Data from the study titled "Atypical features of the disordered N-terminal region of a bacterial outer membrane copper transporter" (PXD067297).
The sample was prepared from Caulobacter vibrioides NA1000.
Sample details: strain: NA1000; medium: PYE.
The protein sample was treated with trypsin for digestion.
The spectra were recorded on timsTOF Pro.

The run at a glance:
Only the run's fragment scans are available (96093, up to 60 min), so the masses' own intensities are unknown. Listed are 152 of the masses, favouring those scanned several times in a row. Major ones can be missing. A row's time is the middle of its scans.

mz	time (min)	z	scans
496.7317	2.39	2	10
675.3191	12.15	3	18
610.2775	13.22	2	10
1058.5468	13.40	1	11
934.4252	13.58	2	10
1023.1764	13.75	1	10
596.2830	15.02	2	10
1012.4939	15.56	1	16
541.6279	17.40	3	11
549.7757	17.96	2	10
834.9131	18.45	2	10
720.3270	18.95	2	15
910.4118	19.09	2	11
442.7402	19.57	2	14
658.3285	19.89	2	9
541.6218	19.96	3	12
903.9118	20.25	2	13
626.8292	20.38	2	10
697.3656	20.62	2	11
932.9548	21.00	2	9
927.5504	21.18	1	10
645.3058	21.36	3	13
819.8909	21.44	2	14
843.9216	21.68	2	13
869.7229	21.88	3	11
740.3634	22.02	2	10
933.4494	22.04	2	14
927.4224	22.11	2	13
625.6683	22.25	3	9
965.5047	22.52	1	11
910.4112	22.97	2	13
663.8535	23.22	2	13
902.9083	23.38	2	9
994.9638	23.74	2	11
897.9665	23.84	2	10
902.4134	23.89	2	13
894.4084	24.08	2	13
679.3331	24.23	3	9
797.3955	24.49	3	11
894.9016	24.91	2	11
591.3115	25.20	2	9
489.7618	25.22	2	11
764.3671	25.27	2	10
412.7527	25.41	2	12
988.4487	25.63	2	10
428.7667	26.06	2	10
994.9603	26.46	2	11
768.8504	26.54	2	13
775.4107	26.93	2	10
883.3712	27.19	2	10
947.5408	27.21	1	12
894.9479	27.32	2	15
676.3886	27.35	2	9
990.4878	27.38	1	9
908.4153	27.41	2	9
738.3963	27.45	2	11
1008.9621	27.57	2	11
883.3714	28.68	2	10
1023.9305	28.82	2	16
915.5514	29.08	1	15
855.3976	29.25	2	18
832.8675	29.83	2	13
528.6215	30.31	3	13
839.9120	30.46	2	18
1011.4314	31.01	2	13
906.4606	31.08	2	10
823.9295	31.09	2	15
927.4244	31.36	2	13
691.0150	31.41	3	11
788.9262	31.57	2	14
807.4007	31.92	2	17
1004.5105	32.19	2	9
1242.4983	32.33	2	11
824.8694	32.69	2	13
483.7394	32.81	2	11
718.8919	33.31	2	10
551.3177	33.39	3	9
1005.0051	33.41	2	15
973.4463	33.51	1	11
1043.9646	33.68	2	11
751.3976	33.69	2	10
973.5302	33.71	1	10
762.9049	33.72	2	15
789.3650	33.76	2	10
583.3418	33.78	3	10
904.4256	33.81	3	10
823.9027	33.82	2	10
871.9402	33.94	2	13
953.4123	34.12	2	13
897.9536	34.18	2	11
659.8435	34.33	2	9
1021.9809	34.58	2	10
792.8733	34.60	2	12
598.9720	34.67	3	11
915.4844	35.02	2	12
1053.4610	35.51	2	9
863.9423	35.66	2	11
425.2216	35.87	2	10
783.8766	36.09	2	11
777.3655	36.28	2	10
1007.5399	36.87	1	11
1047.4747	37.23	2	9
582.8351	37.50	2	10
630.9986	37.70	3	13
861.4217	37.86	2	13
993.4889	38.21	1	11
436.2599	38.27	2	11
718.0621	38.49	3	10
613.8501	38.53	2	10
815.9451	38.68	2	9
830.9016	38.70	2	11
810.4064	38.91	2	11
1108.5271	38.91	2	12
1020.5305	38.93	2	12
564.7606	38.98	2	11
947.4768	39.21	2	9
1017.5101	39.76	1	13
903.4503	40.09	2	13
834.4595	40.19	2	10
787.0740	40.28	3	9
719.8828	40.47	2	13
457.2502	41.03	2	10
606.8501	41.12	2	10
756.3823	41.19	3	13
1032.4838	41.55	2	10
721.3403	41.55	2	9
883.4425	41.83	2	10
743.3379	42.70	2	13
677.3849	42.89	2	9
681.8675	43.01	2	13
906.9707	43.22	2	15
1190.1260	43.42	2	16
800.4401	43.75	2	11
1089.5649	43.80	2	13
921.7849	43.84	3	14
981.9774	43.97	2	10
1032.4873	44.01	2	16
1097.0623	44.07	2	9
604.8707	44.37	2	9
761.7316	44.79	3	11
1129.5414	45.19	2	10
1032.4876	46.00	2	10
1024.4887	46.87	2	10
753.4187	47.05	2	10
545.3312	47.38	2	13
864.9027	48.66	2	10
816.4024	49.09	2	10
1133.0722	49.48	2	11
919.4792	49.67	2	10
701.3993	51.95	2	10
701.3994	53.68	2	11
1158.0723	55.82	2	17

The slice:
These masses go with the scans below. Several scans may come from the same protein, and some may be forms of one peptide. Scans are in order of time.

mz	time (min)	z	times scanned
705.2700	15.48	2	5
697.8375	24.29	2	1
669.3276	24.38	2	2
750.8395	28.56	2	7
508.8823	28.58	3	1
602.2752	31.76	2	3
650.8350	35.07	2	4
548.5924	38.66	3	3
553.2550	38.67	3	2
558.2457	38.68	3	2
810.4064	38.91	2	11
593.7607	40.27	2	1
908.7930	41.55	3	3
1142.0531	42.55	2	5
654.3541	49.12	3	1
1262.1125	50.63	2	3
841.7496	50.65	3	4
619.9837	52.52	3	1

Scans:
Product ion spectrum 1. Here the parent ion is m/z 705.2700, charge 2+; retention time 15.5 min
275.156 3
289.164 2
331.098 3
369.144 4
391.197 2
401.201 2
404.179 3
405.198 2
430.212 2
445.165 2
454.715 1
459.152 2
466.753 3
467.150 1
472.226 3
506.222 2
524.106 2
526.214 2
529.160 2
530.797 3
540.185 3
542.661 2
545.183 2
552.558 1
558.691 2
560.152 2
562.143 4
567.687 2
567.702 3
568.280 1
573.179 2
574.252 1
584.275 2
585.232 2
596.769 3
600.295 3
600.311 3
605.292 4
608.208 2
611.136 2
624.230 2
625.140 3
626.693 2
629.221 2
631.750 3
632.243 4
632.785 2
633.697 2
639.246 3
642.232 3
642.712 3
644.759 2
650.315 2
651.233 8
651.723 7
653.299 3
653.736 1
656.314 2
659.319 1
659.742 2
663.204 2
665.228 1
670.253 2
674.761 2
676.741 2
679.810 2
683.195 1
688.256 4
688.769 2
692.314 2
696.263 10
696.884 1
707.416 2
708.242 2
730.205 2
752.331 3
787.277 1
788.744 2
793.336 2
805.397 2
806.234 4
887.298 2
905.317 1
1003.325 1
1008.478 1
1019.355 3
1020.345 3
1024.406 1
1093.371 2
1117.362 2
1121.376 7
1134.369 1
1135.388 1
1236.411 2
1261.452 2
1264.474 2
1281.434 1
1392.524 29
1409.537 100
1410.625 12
Ion assignments: nothing assigned
Call: unknown

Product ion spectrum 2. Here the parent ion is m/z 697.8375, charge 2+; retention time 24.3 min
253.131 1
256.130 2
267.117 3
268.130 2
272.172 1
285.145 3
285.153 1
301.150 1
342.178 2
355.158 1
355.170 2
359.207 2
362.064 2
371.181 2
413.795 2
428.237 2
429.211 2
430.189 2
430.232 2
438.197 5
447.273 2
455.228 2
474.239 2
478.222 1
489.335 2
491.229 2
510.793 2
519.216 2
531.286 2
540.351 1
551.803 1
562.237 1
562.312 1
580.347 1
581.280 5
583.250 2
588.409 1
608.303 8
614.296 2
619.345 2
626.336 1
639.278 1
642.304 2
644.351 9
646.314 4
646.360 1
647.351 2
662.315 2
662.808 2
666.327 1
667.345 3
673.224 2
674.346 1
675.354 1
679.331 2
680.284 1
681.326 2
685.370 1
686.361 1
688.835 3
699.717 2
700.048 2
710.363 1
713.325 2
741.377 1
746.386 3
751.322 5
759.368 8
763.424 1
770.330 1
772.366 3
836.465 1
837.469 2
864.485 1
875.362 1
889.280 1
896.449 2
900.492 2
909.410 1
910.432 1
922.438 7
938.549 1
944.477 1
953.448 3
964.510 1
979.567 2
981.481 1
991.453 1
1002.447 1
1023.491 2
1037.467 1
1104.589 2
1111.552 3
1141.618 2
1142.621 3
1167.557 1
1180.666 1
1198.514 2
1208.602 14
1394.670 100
Ion assignments: 272.172 (y2+); 359.207 (y3+); 644.351 (y5+); 759.368 (y6+); 922.438 (y7+); 1023.491 (y8+); 1208.602 (y9+); 662.315 (y10++); 751.322 (b6+); 342.178 (y3-NH3+); 626.336 (y5-H2O+); 741.377 (y6-H2O+); 371.181 (y6-H2O++); 355.158 (b3-NH3+); 455.228 (b4-H2O+); 688.835 (precursor-H2O++); 1394.670 (precursor+)
Call: ADK[Carbamidomethyl]TYDWVSPR, probability 0.75 or none of these, probability 0.25

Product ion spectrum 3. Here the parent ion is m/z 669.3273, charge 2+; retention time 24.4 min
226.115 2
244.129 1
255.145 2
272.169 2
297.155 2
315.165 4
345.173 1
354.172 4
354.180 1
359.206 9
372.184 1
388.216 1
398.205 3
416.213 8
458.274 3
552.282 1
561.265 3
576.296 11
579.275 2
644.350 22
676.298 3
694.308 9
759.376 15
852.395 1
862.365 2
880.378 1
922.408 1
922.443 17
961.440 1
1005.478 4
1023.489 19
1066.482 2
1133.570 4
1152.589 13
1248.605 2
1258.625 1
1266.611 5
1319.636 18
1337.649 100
Ion assignments: 272.169 (y2+); 359.206 (y3+); 458.274 (y4+); 644.350 (y5+); 759.376 (y6+); 922.443 (y7+); 1023.489 (y8+); 576.296 (y9++); 1266.611 (y10+); 315.165 (b3+); 416.213 (b4+); 579.275 (b5+); 694.308 (b6+); 880.378 (b7+); 1066.482 (b9+); 255.145 (y2-NH3+); 1005.478 (y8-H2O+); 1133.570 (y9-H2O+); 1248.605 (y10-H2O+); 297.155 (b3-H2O+); 398.205 (b4-H2O+); 561.265 (b5-H2O+); 676.298 (b6-H2O+); 862.365 (b7-H2O+); 961.440 (b8-H2O+); 388.216 (a4+); 1337.649 (precursor+); 244.129 (int DK)
Call: ADKTYDWVSPR, probability 0.99

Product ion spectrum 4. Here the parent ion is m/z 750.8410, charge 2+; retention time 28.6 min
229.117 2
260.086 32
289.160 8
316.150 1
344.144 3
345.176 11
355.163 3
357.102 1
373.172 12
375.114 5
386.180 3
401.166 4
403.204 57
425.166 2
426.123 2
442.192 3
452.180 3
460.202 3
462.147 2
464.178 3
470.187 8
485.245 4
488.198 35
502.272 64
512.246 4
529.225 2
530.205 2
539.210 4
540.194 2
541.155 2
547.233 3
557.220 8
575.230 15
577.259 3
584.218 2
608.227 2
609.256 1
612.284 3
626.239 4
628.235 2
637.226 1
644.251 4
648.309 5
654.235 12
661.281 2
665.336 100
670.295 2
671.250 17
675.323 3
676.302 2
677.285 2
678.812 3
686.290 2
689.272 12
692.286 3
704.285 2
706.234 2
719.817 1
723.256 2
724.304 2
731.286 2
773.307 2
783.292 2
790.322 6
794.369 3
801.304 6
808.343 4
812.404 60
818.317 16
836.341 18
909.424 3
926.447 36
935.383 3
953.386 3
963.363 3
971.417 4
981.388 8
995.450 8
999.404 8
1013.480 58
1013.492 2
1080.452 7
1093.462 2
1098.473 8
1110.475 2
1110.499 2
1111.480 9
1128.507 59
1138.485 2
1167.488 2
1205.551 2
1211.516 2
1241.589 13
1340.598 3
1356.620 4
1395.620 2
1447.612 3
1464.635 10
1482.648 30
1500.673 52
Ion assignments: 289.160 (y2+); 403.204 (y3+); 502.272 (y4+); 665.336 (y5+); 812.404 (y6+); 926.447 (y7+); 1013.480 (y8+); 1128.507 (y9+); 1241.589 (y10+); 1356.620 (y11+); 678.812 (y11++); 260.086 (b3+); 373.172 (b4+); 488.198 (b5+); 575.230 (b6+); 689.272 (b7+); 836.341 (b8+); 999.404 (b9+); 1098.473 (b10+); 386.180 (y3-NH3+); 485.245 (y4-NH3+); 648.309 (y5-NH3+); 909.424 (y7-NH3+); 1110.499 (y9-H2O+); 1111.480 (y9-NH3+); 670.295 (y11-NH3++); 1395.620 (y12-H2O+); 355.163 (b4-H2O+); 470.187 (b5-H2O+); 557.220 (b6-H2O+); 981.388 (b9-H2O+); 1080.452 (b10-H2O+); 345.176 (a4+); 460.202 (a5+); 547.233 (a6+); 661.281 (a7+); 808.343 (a8+); 1500.673 (precursor+); 229.117 (int DL); 316.150 (int LDS); 344.144 (int DLD); 401.166 (int GDLD); 464.178 (int DSNF)
Call: SGDLDSNFYVNNR, probability 0.99

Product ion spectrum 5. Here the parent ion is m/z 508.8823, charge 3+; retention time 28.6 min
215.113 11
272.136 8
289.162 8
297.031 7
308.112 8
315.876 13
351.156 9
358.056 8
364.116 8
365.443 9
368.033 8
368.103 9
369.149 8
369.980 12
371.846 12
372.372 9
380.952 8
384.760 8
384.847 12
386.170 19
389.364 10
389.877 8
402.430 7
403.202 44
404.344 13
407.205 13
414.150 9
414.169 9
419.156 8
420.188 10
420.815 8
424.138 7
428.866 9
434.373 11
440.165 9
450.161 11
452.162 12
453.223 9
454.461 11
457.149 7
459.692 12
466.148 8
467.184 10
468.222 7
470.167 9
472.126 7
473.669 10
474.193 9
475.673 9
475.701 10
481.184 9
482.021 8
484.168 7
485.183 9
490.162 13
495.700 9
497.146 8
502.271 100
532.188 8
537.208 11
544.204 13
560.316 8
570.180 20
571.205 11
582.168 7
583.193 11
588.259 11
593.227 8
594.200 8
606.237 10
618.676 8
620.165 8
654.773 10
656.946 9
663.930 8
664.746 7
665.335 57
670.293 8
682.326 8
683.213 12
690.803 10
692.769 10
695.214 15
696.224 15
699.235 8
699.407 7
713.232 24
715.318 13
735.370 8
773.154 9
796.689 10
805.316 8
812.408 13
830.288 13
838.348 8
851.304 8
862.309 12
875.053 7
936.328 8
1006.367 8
Against scan 4, this peptide measures about 23.96 Da heavier. Shared peaks include scan 4's y2+, y3+, y4+, y5+ and y6+. Shifted by that mass, divided by the ion's charge: that scan's b7+ to 713.232, y11++ to 690.803.
Ion assignments: 289.162 (y2+); 403.202 (y3+); 502.271 (y4+); 665.335 (y5+); 812.408 (y6+); 690.803 (y11++); 713.232 (b7+); 272.136 (y2-NH3+); 695.214 (b7-H2O+); 368.103 (int DLD[Cation:Al])
Call: SGDLDSNFYVNNR with an aluminium ion in place of three protons (+23.958 Da) (unlocalised), probability 0.90

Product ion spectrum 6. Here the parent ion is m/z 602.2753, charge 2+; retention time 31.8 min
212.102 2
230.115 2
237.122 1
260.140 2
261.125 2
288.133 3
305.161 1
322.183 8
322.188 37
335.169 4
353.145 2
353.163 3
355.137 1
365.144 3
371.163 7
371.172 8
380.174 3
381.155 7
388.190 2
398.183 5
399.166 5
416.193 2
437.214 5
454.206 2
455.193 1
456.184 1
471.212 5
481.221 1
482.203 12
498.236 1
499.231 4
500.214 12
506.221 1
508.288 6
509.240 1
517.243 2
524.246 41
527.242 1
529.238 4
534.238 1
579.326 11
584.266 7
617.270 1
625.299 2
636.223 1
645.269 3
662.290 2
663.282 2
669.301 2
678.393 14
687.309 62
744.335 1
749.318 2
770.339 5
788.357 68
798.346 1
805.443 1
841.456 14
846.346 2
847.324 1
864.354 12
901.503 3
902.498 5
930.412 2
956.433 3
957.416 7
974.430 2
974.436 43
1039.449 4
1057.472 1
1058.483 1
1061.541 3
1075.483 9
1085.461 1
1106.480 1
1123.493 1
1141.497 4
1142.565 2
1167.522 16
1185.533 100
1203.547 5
Ion assignments: 322.188 (y2+); 437.214 (y3+); 524.246 (y4+); 687.309 (y5+); 788.357 (y6+); 974.436 (y7+); 1075.483 (y8+); 230.115 (b2+); 416.193 (b3+); 517.243 (b4+); 305.161 (y2-NH3+); 669.301 (y5-H2O+); 956.433 (y7-H2O+); 957.416 (y7-NH3+); 1057.472 (y8-H2O+); 529.238 (y8-H2O++); 212.102 (b2-H2O+); 398.183 (b3-H2O+); 399.166 (b3-NH3+); 499.231 (b4-H2O+); 500.214 (b4-NH3+); 662.290 (b5-H2O+); 663.282 (b5-NH3+); 864.354 (b7-H2O+); 1203.547 (precursor+); 260.140 (int TW-CO); 288.133 (int TW); 1058.483 (y8-H2O+ isotope)
Call: QTWTYSDFR, probability 0.99

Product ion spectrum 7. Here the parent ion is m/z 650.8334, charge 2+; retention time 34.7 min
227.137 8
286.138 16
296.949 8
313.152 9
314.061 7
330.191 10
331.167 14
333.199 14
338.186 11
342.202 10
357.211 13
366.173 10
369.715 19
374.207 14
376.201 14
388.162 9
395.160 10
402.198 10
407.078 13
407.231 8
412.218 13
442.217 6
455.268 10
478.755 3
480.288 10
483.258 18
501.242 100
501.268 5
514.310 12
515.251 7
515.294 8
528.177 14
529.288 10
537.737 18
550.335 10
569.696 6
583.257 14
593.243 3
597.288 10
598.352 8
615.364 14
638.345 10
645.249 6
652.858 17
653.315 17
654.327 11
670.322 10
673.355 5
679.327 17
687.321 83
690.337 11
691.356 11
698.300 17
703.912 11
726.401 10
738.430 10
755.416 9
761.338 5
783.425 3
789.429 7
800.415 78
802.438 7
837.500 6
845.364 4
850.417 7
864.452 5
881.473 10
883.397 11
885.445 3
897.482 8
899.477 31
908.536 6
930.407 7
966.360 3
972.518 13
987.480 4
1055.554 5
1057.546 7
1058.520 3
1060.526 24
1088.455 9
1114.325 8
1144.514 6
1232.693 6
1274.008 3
Ion assignments: 501.242 (y5+); 687.321 (y6+); 899.477 (y8+); 1057.546 (y10+); 331.167 (b4+); 402.198 (b5+); 501.268 (b6+); 897.482 (b9+); 881.473 (y8-H2O+); 313.152 (b4-H2O+); 483.258 (b6-H2O+)
Call: TAASAVLWPGDGR, probability 0.99

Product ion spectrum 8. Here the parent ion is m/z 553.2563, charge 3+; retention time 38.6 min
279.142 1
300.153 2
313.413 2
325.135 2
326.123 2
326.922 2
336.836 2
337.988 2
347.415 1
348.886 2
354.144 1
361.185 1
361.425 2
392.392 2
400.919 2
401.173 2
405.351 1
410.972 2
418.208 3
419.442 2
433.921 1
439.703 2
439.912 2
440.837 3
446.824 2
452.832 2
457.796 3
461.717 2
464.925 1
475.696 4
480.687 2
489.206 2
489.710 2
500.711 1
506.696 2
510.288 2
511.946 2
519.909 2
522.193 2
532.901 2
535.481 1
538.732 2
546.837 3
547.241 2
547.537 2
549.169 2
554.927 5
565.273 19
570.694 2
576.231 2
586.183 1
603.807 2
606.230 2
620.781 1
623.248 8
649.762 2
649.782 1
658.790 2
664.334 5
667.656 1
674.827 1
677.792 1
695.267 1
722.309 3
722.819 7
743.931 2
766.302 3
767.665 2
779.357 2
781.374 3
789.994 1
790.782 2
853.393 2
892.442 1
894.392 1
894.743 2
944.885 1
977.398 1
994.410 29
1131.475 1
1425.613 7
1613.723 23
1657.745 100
Ion assignments: 361.185 (y3+); 418.208 (y4+); 565.273 (y5+); 664.334 (y6+); 779.357 (y7+); 892.442 (y8+); 722.309 (y13++); 695.267 (b6+); 766.302 (b7+); 994.410 (b9+); 401.173 (y4-NH3+); 649.762 (y12-NH3++); 1425.613 (y13-H2O+); 977.398 (b9-NH3+); 547.241 (precursor-H2O+++); 1657.745 (precursor+); 300.153 (int AID)
Call: TLQNAEAIDVFGEGR + a potassium ion in place of a proton (+37.956 Da) (site open), probability 0.90

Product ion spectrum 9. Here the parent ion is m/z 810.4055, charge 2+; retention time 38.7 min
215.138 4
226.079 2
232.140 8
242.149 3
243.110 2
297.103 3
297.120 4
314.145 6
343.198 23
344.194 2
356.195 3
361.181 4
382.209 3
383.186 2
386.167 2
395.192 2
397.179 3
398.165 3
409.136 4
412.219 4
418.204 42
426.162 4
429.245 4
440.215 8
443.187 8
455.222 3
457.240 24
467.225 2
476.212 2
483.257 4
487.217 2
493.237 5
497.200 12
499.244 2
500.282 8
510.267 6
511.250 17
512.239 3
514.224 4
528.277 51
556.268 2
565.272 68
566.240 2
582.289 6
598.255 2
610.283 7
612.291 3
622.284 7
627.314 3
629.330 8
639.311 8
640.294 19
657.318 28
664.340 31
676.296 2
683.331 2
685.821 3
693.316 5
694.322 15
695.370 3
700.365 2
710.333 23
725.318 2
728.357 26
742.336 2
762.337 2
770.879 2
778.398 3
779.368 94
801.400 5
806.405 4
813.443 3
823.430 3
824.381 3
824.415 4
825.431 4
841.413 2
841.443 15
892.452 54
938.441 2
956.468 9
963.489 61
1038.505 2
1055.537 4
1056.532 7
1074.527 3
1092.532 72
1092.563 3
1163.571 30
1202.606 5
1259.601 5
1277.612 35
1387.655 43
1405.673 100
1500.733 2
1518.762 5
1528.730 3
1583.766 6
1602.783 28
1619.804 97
Compared with scan 8, the neutral mass is about 37.95 Da lighter. Recurring here: that scan's y3+, y4+, y5+, y6+, y7+ and y8+. Shifted by that mass: that scan's b6+ to 657.318, b7+ to 728.357, b9+ to 956.468.
Ion assignments: 232.140 (y2+); 361.181 (y3+); 418.204 (y4+); 565.272 (y5+); 664.340 (y6+); 779.368 (y7+); 892.452 (y8+); 963.489 (y9+); 1092.532 (y10+); 1163.571 (y11+); 582.289 (y11++); 1277.612 (y12+); 639.311 (y12++); 1405.673 (y13+); 1518.762 (y14+); 215.138 (b2+); 343.198 (b3+); 457.240 (b4+); 528.277 (b5+); 657.318 (b6+); 728.357 (b7+); 841.443 (b8+); 956.468 (b9+); 1055.537 (b10+); 1202.606 (b11+); 762.337 (y7-NH3+); 1074.527 (y10-H2O+); 1259.601 (y12-H2O+); 1387.655 (y13-H2O+); 1500.733 (y14-H2O+); 440.215 (b4-NH3+); 510.267 (b5-H2O+); 511.250 (b5-NH3+); 640.294 (b6-NH3+); 823.430 (b8-H2O+); 824.415 (b8-NH3+); 1038.505 (b10-NH3+); 429.245 (a4+); 500.282 (a5+); 700.365 (a7+); 813.443 (a8+); 801.400 (precursor-H2O++); 1619.804 (precursor+); 242.149 (int LQ); 243.110 (int QN); 314.145 (int QNA); 356.195 (int LQN); 386.167 (int NAEA); 443.187 (int QNAE)
Call: TLQNAEAIDVFGEGR, probability 0.99

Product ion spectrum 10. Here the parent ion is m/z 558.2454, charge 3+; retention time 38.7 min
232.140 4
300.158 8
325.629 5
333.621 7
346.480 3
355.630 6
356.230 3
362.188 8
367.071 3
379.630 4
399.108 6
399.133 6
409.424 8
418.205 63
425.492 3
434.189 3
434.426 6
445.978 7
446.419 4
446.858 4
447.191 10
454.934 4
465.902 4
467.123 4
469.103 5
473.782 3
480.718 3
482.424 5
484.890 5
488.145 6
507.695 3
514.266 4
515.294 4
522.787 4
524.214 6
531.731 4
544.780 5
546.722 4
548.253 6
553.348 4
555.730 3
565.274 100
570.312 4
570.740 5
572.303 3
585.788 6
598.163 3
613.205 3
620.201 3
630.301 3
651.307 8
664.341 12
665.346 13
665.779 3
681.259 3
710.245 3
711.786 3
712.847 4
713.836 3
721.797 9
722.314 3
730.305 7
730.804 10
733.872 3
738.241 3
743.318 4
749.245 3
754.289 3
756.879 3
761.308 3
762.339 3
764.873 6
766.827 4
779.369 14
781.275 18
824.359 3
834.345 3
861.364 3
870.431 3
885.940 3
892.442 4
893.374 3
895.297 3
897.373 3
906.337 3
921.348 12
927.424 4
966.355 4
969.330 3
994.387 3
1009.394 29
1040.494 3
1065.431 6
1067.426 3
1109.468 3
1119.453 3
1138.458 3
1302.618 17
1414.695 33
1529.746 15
Against scan 9, this peptide measures about 52.92 Da heavier. Recurring here: scan 9's y2+, y4+, y5+, y6+, y7+ and y8+. Moved by the same mass: that scan's b6+ to 710.245, b7+ to 781.275, b9+ to 1009.394.
Ion assignments: 232.140 (y2+); 418.205 (y4+); 565.274 (y5+); 664.341 (y6+); 779.369 (y7+); 892.442 (y8+); 710.245 (b6+); 781.275 (b7+); 1009.394 (b9+); 548.253 (y5-NH3+); 762.339 (y7-NH3+); 300.158 (int AID)
Call: TLQNAEAIDVFGEGR plus an iron(III) ion in place of three protons (+52.911 Da), site not determined, probability 0.90

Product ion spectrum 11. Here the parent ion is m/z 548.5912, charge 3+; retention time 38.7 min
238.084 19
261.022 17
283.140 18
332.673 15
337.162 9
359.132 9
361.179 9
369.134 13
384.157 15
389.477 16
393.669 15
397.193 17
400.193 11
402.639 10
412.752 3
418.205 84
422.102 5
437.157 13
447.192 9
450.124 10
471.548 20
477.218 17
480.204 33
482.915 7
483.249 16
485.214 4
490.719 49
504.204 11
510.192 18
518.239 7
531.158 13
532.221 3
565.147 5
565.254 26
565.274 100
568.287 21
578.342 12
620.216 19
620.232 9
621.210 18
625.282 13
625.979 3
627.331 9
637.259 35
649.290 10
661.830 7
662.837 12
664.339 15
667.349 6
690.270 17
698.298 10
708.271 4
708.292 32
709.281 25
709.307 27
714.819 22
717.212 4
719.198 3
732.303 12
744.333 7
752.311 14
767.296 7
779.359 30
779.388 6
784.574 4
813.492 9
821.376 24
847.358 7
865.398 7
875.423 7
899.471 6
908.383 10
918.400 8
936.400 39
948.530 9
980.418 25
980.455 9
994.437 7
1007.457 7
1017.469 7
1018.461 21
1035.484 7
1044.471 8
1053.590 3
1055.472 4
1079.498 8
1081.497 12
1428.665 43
Ion assignments: 361.179 (y3+); 418.205 (y4+); 565.274 (y5+); 283.140 (y5++); 664.339 (y6+); 332.673 (y6++); 779.359 (y7+); 752.311 (b7+); 865.398 (b8+); 980.418 (b9+); 1079.498 (b10+); 400.193 (y4-H2O+); 875.423 (y8-NH3+)
Call: TLQNAEAIDVFGEGR and an aluminium ion in place of three protons (+23.958 Da), position not fixed by the fragments, probability 0.40 or none of these, probability 0.60

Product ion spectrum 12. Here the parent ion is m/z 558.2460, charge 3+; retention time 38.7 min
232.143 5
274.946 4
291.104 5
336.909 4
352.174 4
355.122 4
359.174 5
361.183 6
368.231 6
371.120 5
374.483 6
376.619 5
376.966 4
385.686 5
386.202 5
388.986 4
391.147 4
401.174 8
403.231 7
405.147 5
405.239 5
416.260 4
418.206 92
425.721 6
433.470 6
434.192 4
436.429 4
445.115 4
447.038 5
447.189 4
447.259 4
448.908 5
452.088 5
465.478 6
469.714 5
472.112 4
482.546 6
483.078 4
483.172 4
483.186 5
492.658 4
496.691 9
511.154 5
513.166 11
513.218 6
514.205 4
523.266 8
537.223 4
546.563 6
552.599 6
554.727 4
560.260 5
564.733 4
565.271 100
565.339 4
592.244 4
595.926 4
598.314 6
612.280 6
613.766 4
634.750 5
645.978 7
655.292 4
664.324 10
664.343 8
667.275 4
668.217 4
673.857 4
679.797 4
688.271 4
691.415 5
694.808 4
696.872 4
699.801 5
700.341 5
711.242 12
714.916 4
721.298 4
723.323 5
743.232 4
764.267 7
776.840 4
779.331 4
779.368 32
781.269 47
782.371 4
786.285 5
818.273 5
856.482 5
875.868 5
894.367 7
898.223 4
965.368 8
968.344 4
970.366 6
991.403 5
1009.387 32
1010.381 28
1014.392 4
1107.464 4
The same precursor as scan 10 and at about the same time. The peaks in common include scan 10's b7+, b9+, y2+, y4+, y5+, y6+ and y7+.
Ion assignments: 232.143 (y2+); 361.183 (y3+); 418.206 (y4+); 565.271 (y5+); 664.343 (y6+); 779.368 (y7+); 781.269 (b7+); 894.367 (b8+); 1009.387 (b9+); 401.174 (y4-NH3+)
Call: TLQNAEAIDVFGEGR, carrying an iron(III) ion in place of three protons (+52.911 Da) at an undetermined site, probability 0.90

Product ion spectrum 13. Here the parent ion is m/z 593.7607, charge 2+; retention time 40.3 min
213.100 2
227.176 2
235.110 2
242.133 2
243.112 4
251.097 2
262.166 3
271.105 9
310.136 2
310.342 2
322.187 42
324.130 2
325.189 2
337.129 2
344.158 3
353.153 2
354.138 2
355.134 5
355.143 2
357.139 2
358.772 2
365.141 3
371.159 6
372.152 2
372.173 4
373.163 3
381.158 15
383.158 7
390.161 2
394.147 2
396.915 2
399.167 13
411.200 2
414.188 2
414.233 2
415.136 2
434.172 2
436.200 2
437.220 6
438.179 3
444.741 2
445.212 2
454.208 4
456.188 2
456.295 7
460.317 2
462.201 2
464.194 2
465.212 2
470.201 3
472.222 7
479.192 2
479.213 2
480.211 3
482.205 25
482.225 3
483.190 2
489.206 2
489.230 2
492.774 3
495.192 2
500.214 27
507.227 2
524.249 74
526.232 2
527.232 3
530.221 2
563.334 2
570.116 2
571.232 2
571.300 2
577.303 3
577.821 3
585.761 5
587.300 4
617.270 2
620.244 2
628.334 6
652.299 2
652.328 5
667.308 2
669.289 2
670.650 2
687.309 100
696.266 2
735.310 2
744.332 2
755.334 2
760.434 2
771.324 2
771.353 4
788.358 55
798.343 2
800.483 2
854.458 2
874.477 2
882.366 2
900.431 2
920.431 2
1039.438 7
Compared with scan 6, the neutral mass is about 17.03 Da lighter. The peaks in common include scan 6's y2+, y4+, y5+ and y6+. Shifted by that mass: that scan's b3+ to 399.167, b4+ to 500.214.
Ion assignments: 322.187 (y2+); 524.249 (y4+); 687.309 (y5+); 344.158 (y5++); 788.358 (y6+); 399.167 (b3+); 500.214 (b4+); 771.324 (y6-NH3+); 479.213 (y7-NH3++); 381.158 (b3-H2O+); 482.205 (b4-H2O+); 483.190 (b4-NH3+); 472.222 (a4+)
Call: [Gln->pyro-Glu]-QTWTYSDFR, probability 0.99

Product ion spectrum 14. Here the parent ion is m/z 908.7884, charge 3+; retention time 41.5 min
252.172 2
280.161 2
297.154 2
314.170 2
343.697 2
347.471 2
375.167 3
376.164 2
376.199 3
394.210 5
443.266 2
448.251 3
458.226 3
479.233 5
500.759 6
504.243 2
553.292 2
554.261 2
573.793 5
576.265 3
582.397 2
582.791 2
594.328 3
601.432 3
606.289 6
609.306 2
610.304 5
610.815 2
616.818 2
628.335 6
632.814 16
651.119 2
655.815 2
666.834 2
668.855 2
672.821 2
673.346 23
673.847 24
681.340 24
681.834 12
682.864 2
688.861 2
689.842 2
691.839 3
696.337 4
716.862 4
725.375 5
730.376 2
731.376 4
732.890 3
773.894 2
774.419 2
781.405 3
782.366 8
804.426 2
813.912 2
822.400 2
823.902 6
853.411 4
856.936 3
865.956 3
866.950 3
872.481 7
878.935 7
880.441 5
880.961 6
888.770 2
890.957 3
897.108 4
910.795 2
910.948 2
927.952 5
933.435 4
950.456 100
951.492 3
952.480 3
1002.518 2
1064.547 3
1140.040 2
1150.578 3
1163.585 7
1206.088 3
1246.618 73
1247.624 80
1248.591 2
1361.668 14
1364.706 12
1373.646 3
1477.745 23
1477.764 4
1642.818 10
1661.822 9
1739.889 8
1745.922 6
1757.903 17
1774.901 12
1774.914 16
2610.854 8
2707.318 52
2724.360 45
Ion assignments: 782.366 (y7+); 853.411 (y8+); 950.456 (y9+); 1150.578 (y11+); 1247.624 (y12+); 1361.668 (y13+); 681.340 (y13++); 781.405 (y15++); 1206.088 (y22++); 314.170 (b3+); 628.335 (b6+); 500.759 (b9++); 1163.585 (b10+); 632.814 (b11++); 1477.745 (b13+); 1661.822 (b15+); 1774.901 (b16+); 933.435 (y9-NH3+); 672.821 (y13-NH3++); 1246.618 (b11-H2O+); 673.346 (b12-H2O++); 730.376 (b13-H2O++); 822.400 (b15-H2O++); 2724.360 (precursor+); 504.243 (int PASTF); 673.847 (b12-H2O++ isotope)
Call: AELKGEMLQYTVNPSIPASTFNADK, probability 0.99

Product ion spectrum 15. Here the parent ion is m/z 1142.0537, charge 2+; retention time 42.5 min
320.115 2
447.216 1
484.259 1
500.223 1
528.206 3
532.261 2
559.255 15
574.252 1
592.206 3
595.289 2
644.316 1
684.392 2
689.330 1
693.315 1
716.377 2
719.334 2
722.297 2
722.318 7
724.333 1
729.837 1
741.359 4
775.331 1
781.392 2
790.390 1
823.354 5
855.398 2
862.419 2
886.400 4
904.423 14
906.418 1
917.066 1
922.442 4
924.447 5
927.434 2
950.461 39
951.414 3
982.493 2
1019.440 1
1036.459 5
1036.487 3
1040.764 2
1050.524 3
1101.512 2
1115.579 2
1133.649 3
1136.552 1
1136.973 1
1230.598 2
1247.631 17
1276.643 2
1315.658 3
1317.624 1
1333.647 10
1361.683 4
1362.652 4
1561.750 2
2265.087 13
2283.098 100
Against scan 14, this peptide measures about 441.25 Da lighter. The peaks in common include scan 14's y9+, y12+, y13+ and y15++. Moved by the same mass: scan 14's b10+ to 722.318 (b6+ here), b13+ to 1036.487 (b9+ here), b16+ to 1333.647 (b12+ here).
Ion assignments: 447.216 (y4+); 950.461 (y9+); 1247.631 (y12+); 1361.683 (y13+); 781.392 (y15++); 559.255 (b5+); 722.318 (b6+); 823.354 (b7+); 922.442 (b8+); 1036.487 (b9+); 1333.647 (b12+); 1230.598 (y12-NH3+); 904.423 (b8-H2O+); 1019.440 (b9-NH3+); 1315.658 (b12-H2O+); 2283.098 (precursor+)
Call: GEMLQYTVNPSIPASTFNADK, probability 0.90

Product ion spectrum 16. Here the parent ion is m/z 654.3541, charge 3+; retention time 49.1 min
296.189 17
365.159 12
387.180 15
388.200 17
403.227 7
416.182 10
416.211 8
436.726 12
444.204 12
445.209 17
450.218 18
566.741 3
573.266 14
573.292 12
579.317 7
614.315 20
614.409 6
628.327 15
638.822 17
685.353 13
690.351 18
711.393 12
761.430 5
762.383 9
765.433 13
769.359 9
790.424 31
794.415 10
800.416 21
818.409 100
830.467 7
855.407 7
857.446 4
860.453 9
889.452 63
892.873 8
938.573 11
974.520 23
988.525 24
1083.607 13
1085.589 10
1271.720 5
Ion assignments: 403.227 (y4+); 818.409 (y8+); 889.452 (y9+); 988.525 (y10+); 690.351 (b6+); 860.453 (b8+); 1271.720 (b13+); 800.416 (y8-H2O+); 1083.607 (y11-H2O+)
Call: VFVTDQVAIVAGATWGQAK, probability 0.90

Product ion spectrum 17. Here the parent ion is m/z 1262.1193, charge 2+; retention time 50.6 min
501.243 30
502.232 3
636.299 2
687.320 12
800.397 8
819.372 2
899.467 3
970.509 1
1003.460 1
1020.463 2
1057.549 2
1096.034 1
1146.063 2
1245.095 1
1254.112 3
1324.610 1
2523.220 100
Against scan 7, the neutral mass is about 1222.57 Da heavier. The peaks in common include that scan's y5+, y6+, y8+ and y10+.
Ion assignments: 501.243 (y5+); 687.320 (y6+); 800.397 (y7+); 899.467 (y8+); 970.509 (y9+); 1057.549 (y10+); 636.299 (b6+); 1324.610 (b13+); 1020.463 (b11-NH3+); 2523.220 (precursor+)
Call: AYVSNTGAATTWTAASAVLWPGDGR, probability 0.90

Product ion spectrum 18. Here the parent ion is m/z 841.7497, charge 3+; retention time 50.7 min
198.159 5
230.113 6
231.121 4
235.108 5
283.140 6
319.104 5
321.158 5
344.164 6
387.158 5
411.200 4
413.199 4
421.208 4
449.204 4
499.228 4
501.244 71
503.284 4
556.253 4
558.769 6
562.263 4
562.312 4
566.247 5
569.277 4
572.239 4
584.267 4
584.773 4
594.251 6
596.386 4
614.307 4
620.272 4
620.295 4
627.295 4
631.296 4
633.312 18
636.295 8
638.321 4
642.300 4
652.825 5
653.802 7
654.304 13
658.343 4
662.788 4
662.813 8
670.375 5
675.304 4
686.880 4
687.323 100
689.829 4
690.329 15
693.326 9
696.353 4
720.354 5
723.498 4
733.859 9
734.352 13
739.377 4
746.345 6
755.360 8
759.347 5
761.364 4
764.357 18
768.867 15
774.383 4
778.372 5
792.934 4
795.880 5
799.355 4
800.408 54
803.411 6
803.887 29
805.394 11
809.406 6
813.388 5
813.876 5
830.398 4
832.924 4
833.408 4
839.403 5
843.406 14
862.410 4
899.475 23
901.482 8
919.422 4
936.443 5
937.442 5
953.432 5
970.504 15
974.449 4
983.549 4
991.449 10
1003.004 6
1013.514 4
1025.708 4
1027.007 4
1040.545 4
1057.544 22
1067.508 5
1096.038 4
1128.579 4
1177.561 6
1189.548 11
Same neutral mass as scan 17, at another charge and at about the same time. The peaks in common include scan 17's b6+, y5+, y6+, y7+, y8+, y9+ and y10+.
Ion assignments: 501.244 (y5+); 687.323 (y6+); 344.164 (y6++); 800.408 (y7+); 899.475 (y8+); 970.504 (y9+); 1057.544 (y10+); 1128.579 (y11+); 235.108 (b2+); 421.208 (b4+); 636.295 (b6+); 693.326 (b7+); 764.357 (b8+); 936.443 (b10+); 387.158 (y4-NH3+); 675.304 (b7-H2O+); 746.345 (b8-H2O+); 919.422 (b10-NH3+); 230.113 (int TGA); 937.442 (b10+ isotope)
Call: AYVSNTGAATTWTAASAVLWPGDGR, probability 0.99

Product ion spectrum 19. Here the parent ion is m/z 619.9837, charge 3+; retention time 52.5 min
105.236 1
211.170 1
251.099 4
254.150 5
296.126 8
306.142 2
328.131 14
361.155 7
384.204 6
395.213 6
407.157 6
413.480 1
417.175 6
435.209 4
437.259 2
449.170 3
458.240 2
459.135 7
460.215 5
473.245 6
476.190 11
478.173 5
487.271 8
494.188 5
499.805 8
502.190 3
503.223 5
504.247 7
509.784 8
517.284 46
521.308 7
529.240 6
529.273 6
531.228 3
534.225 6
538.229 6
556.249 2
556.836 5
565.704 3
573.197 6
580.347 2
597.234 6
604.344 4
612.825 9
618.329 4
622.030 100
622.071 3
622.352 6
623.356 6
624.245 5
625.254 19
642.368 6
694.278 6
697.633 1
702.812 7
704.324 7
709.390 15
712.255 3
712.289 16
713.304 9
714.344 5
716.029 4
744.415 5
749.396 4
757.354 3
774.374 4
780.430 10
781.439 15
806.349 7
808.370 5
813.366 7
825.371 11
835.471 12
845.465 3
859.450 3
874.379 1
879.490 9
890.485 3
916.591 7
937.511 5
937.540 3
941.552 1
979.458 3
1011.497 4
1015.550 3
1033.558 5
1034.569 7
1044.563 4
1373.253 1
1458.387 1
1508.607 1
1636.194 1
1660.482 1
Ion assignments: 521.308 (y4+); 622.352 (y5+); 709.390 (y6+); 780.430 (y7+); 879.490 (y8+); 1033.558 (y10+); 517.284 (y10++); 407.157 (b3+); 494.188 (b4+); 712.289 (b6+); 825.371 (b7+); 979.458 (b9+); 604.344 (y5-H2O+); 1015.550 (y10-H2O+); 694.278 (b6-H2O+); 251.099 (a2+); 254.150 (int PGV); 306.142 (int SFA)
Call: DYQSFAIPGVASTFNLK, probability 0.99

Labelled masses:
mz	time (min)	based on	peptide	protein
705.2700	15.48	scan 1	no label	-
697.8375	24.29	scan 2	ADK[Carbamidomethyl]TYDWVSPR (uncertain)	TonB dependent receptor (A0A0H3CDK2), if the peptide is right
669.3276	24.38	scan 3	ADKTYDWVSPR	TonB dependent receptor (A0A0H3CDK2)
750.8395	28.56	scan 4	SGDLDSNFYVNNR	TonB dependent receptor (A0A0H3CDK2)
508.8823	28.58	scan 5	SGDLDSNFYVNNR plus an aluminium ion in place of three protons (+23.958 Da), site not determined	TonB dependent receptor (A0A0H3CDK2)
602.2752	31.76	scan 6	QTWTYSDFR	TonB dependent receptor (A0A0H3CDK2)
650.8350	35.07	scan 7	TAASAVLWPGDGR	TonB dependent receptor (A0A0H3CDK2)
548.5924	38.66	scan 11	TLQNAEAIDVFGEGR, carrying an aluminium ion in place of three protons (+23.958 Da) at an undetermined site (only a guess)	TonB dependent receptor (A0A0H3CDK2), if the peptide is right
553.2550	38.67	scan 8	TLQNAEAIDVFGEGR with a potassium ion in place of a proton (+37.956 Da) (unlocalised)	TonB dependent receptor (A0A0H3CDK2)
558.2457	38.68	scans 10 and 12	TLQNAEAIDVFGEGR, carrying an iron(III) ion in place of three protons (+52.911 Da) at an undetermined site	TonB dependent receptor (A0A0H3CDK2)
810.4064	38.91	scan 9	TLQNAEAIDVFGEGR	TonB dependent receptor (A0A0H3CDK2)
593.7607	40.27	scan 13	[Gln->pyro-Glu]-QTWTYSDFR	TonB dependent receptor (A0A0H3CDK2)
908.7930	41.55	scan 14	AELKGEMLQYTVNPSIPASTFNADK	TonB dependent receptor (A0A0H3CDK2)
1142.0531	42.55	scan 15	GEMLQYTVNPSIPASTFNADK	TonB dependent receptor (A0A0H3CDK2)
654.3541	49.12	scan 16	VFVTDQVAIVAGATWGQAK	TonB dependent receptor (A0A0H3CDK2)
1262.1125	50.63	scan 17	AYVSNTGAATTWTAASAVLWPGDGR	TonB dependent receptor (A0A0H3CDK2)
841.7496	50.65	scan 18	AYVSNTGAATTWTAASAVLWPGDGR	TonB dependent receptor (A0A0H3CDK2)
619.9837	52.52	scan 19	DYQSFAIPGVASTFNLK	TonB dependent receptor (A0A0H3CDK2)

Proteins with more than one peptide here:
- Scans 3, 4, 5, 6, 7, 8, 9, 10, 12, 13, 14, 15, 16, 17, 18 and 19: 10 peptides of TonB dependent receptor (CCNA_03615, A0A0H3CDK2). These scans cover residues 361-373, 383-416, 418-445, 512-536, 558-566 and 652-676 of its 686 residues. Scans 2 and 11 may belong here too.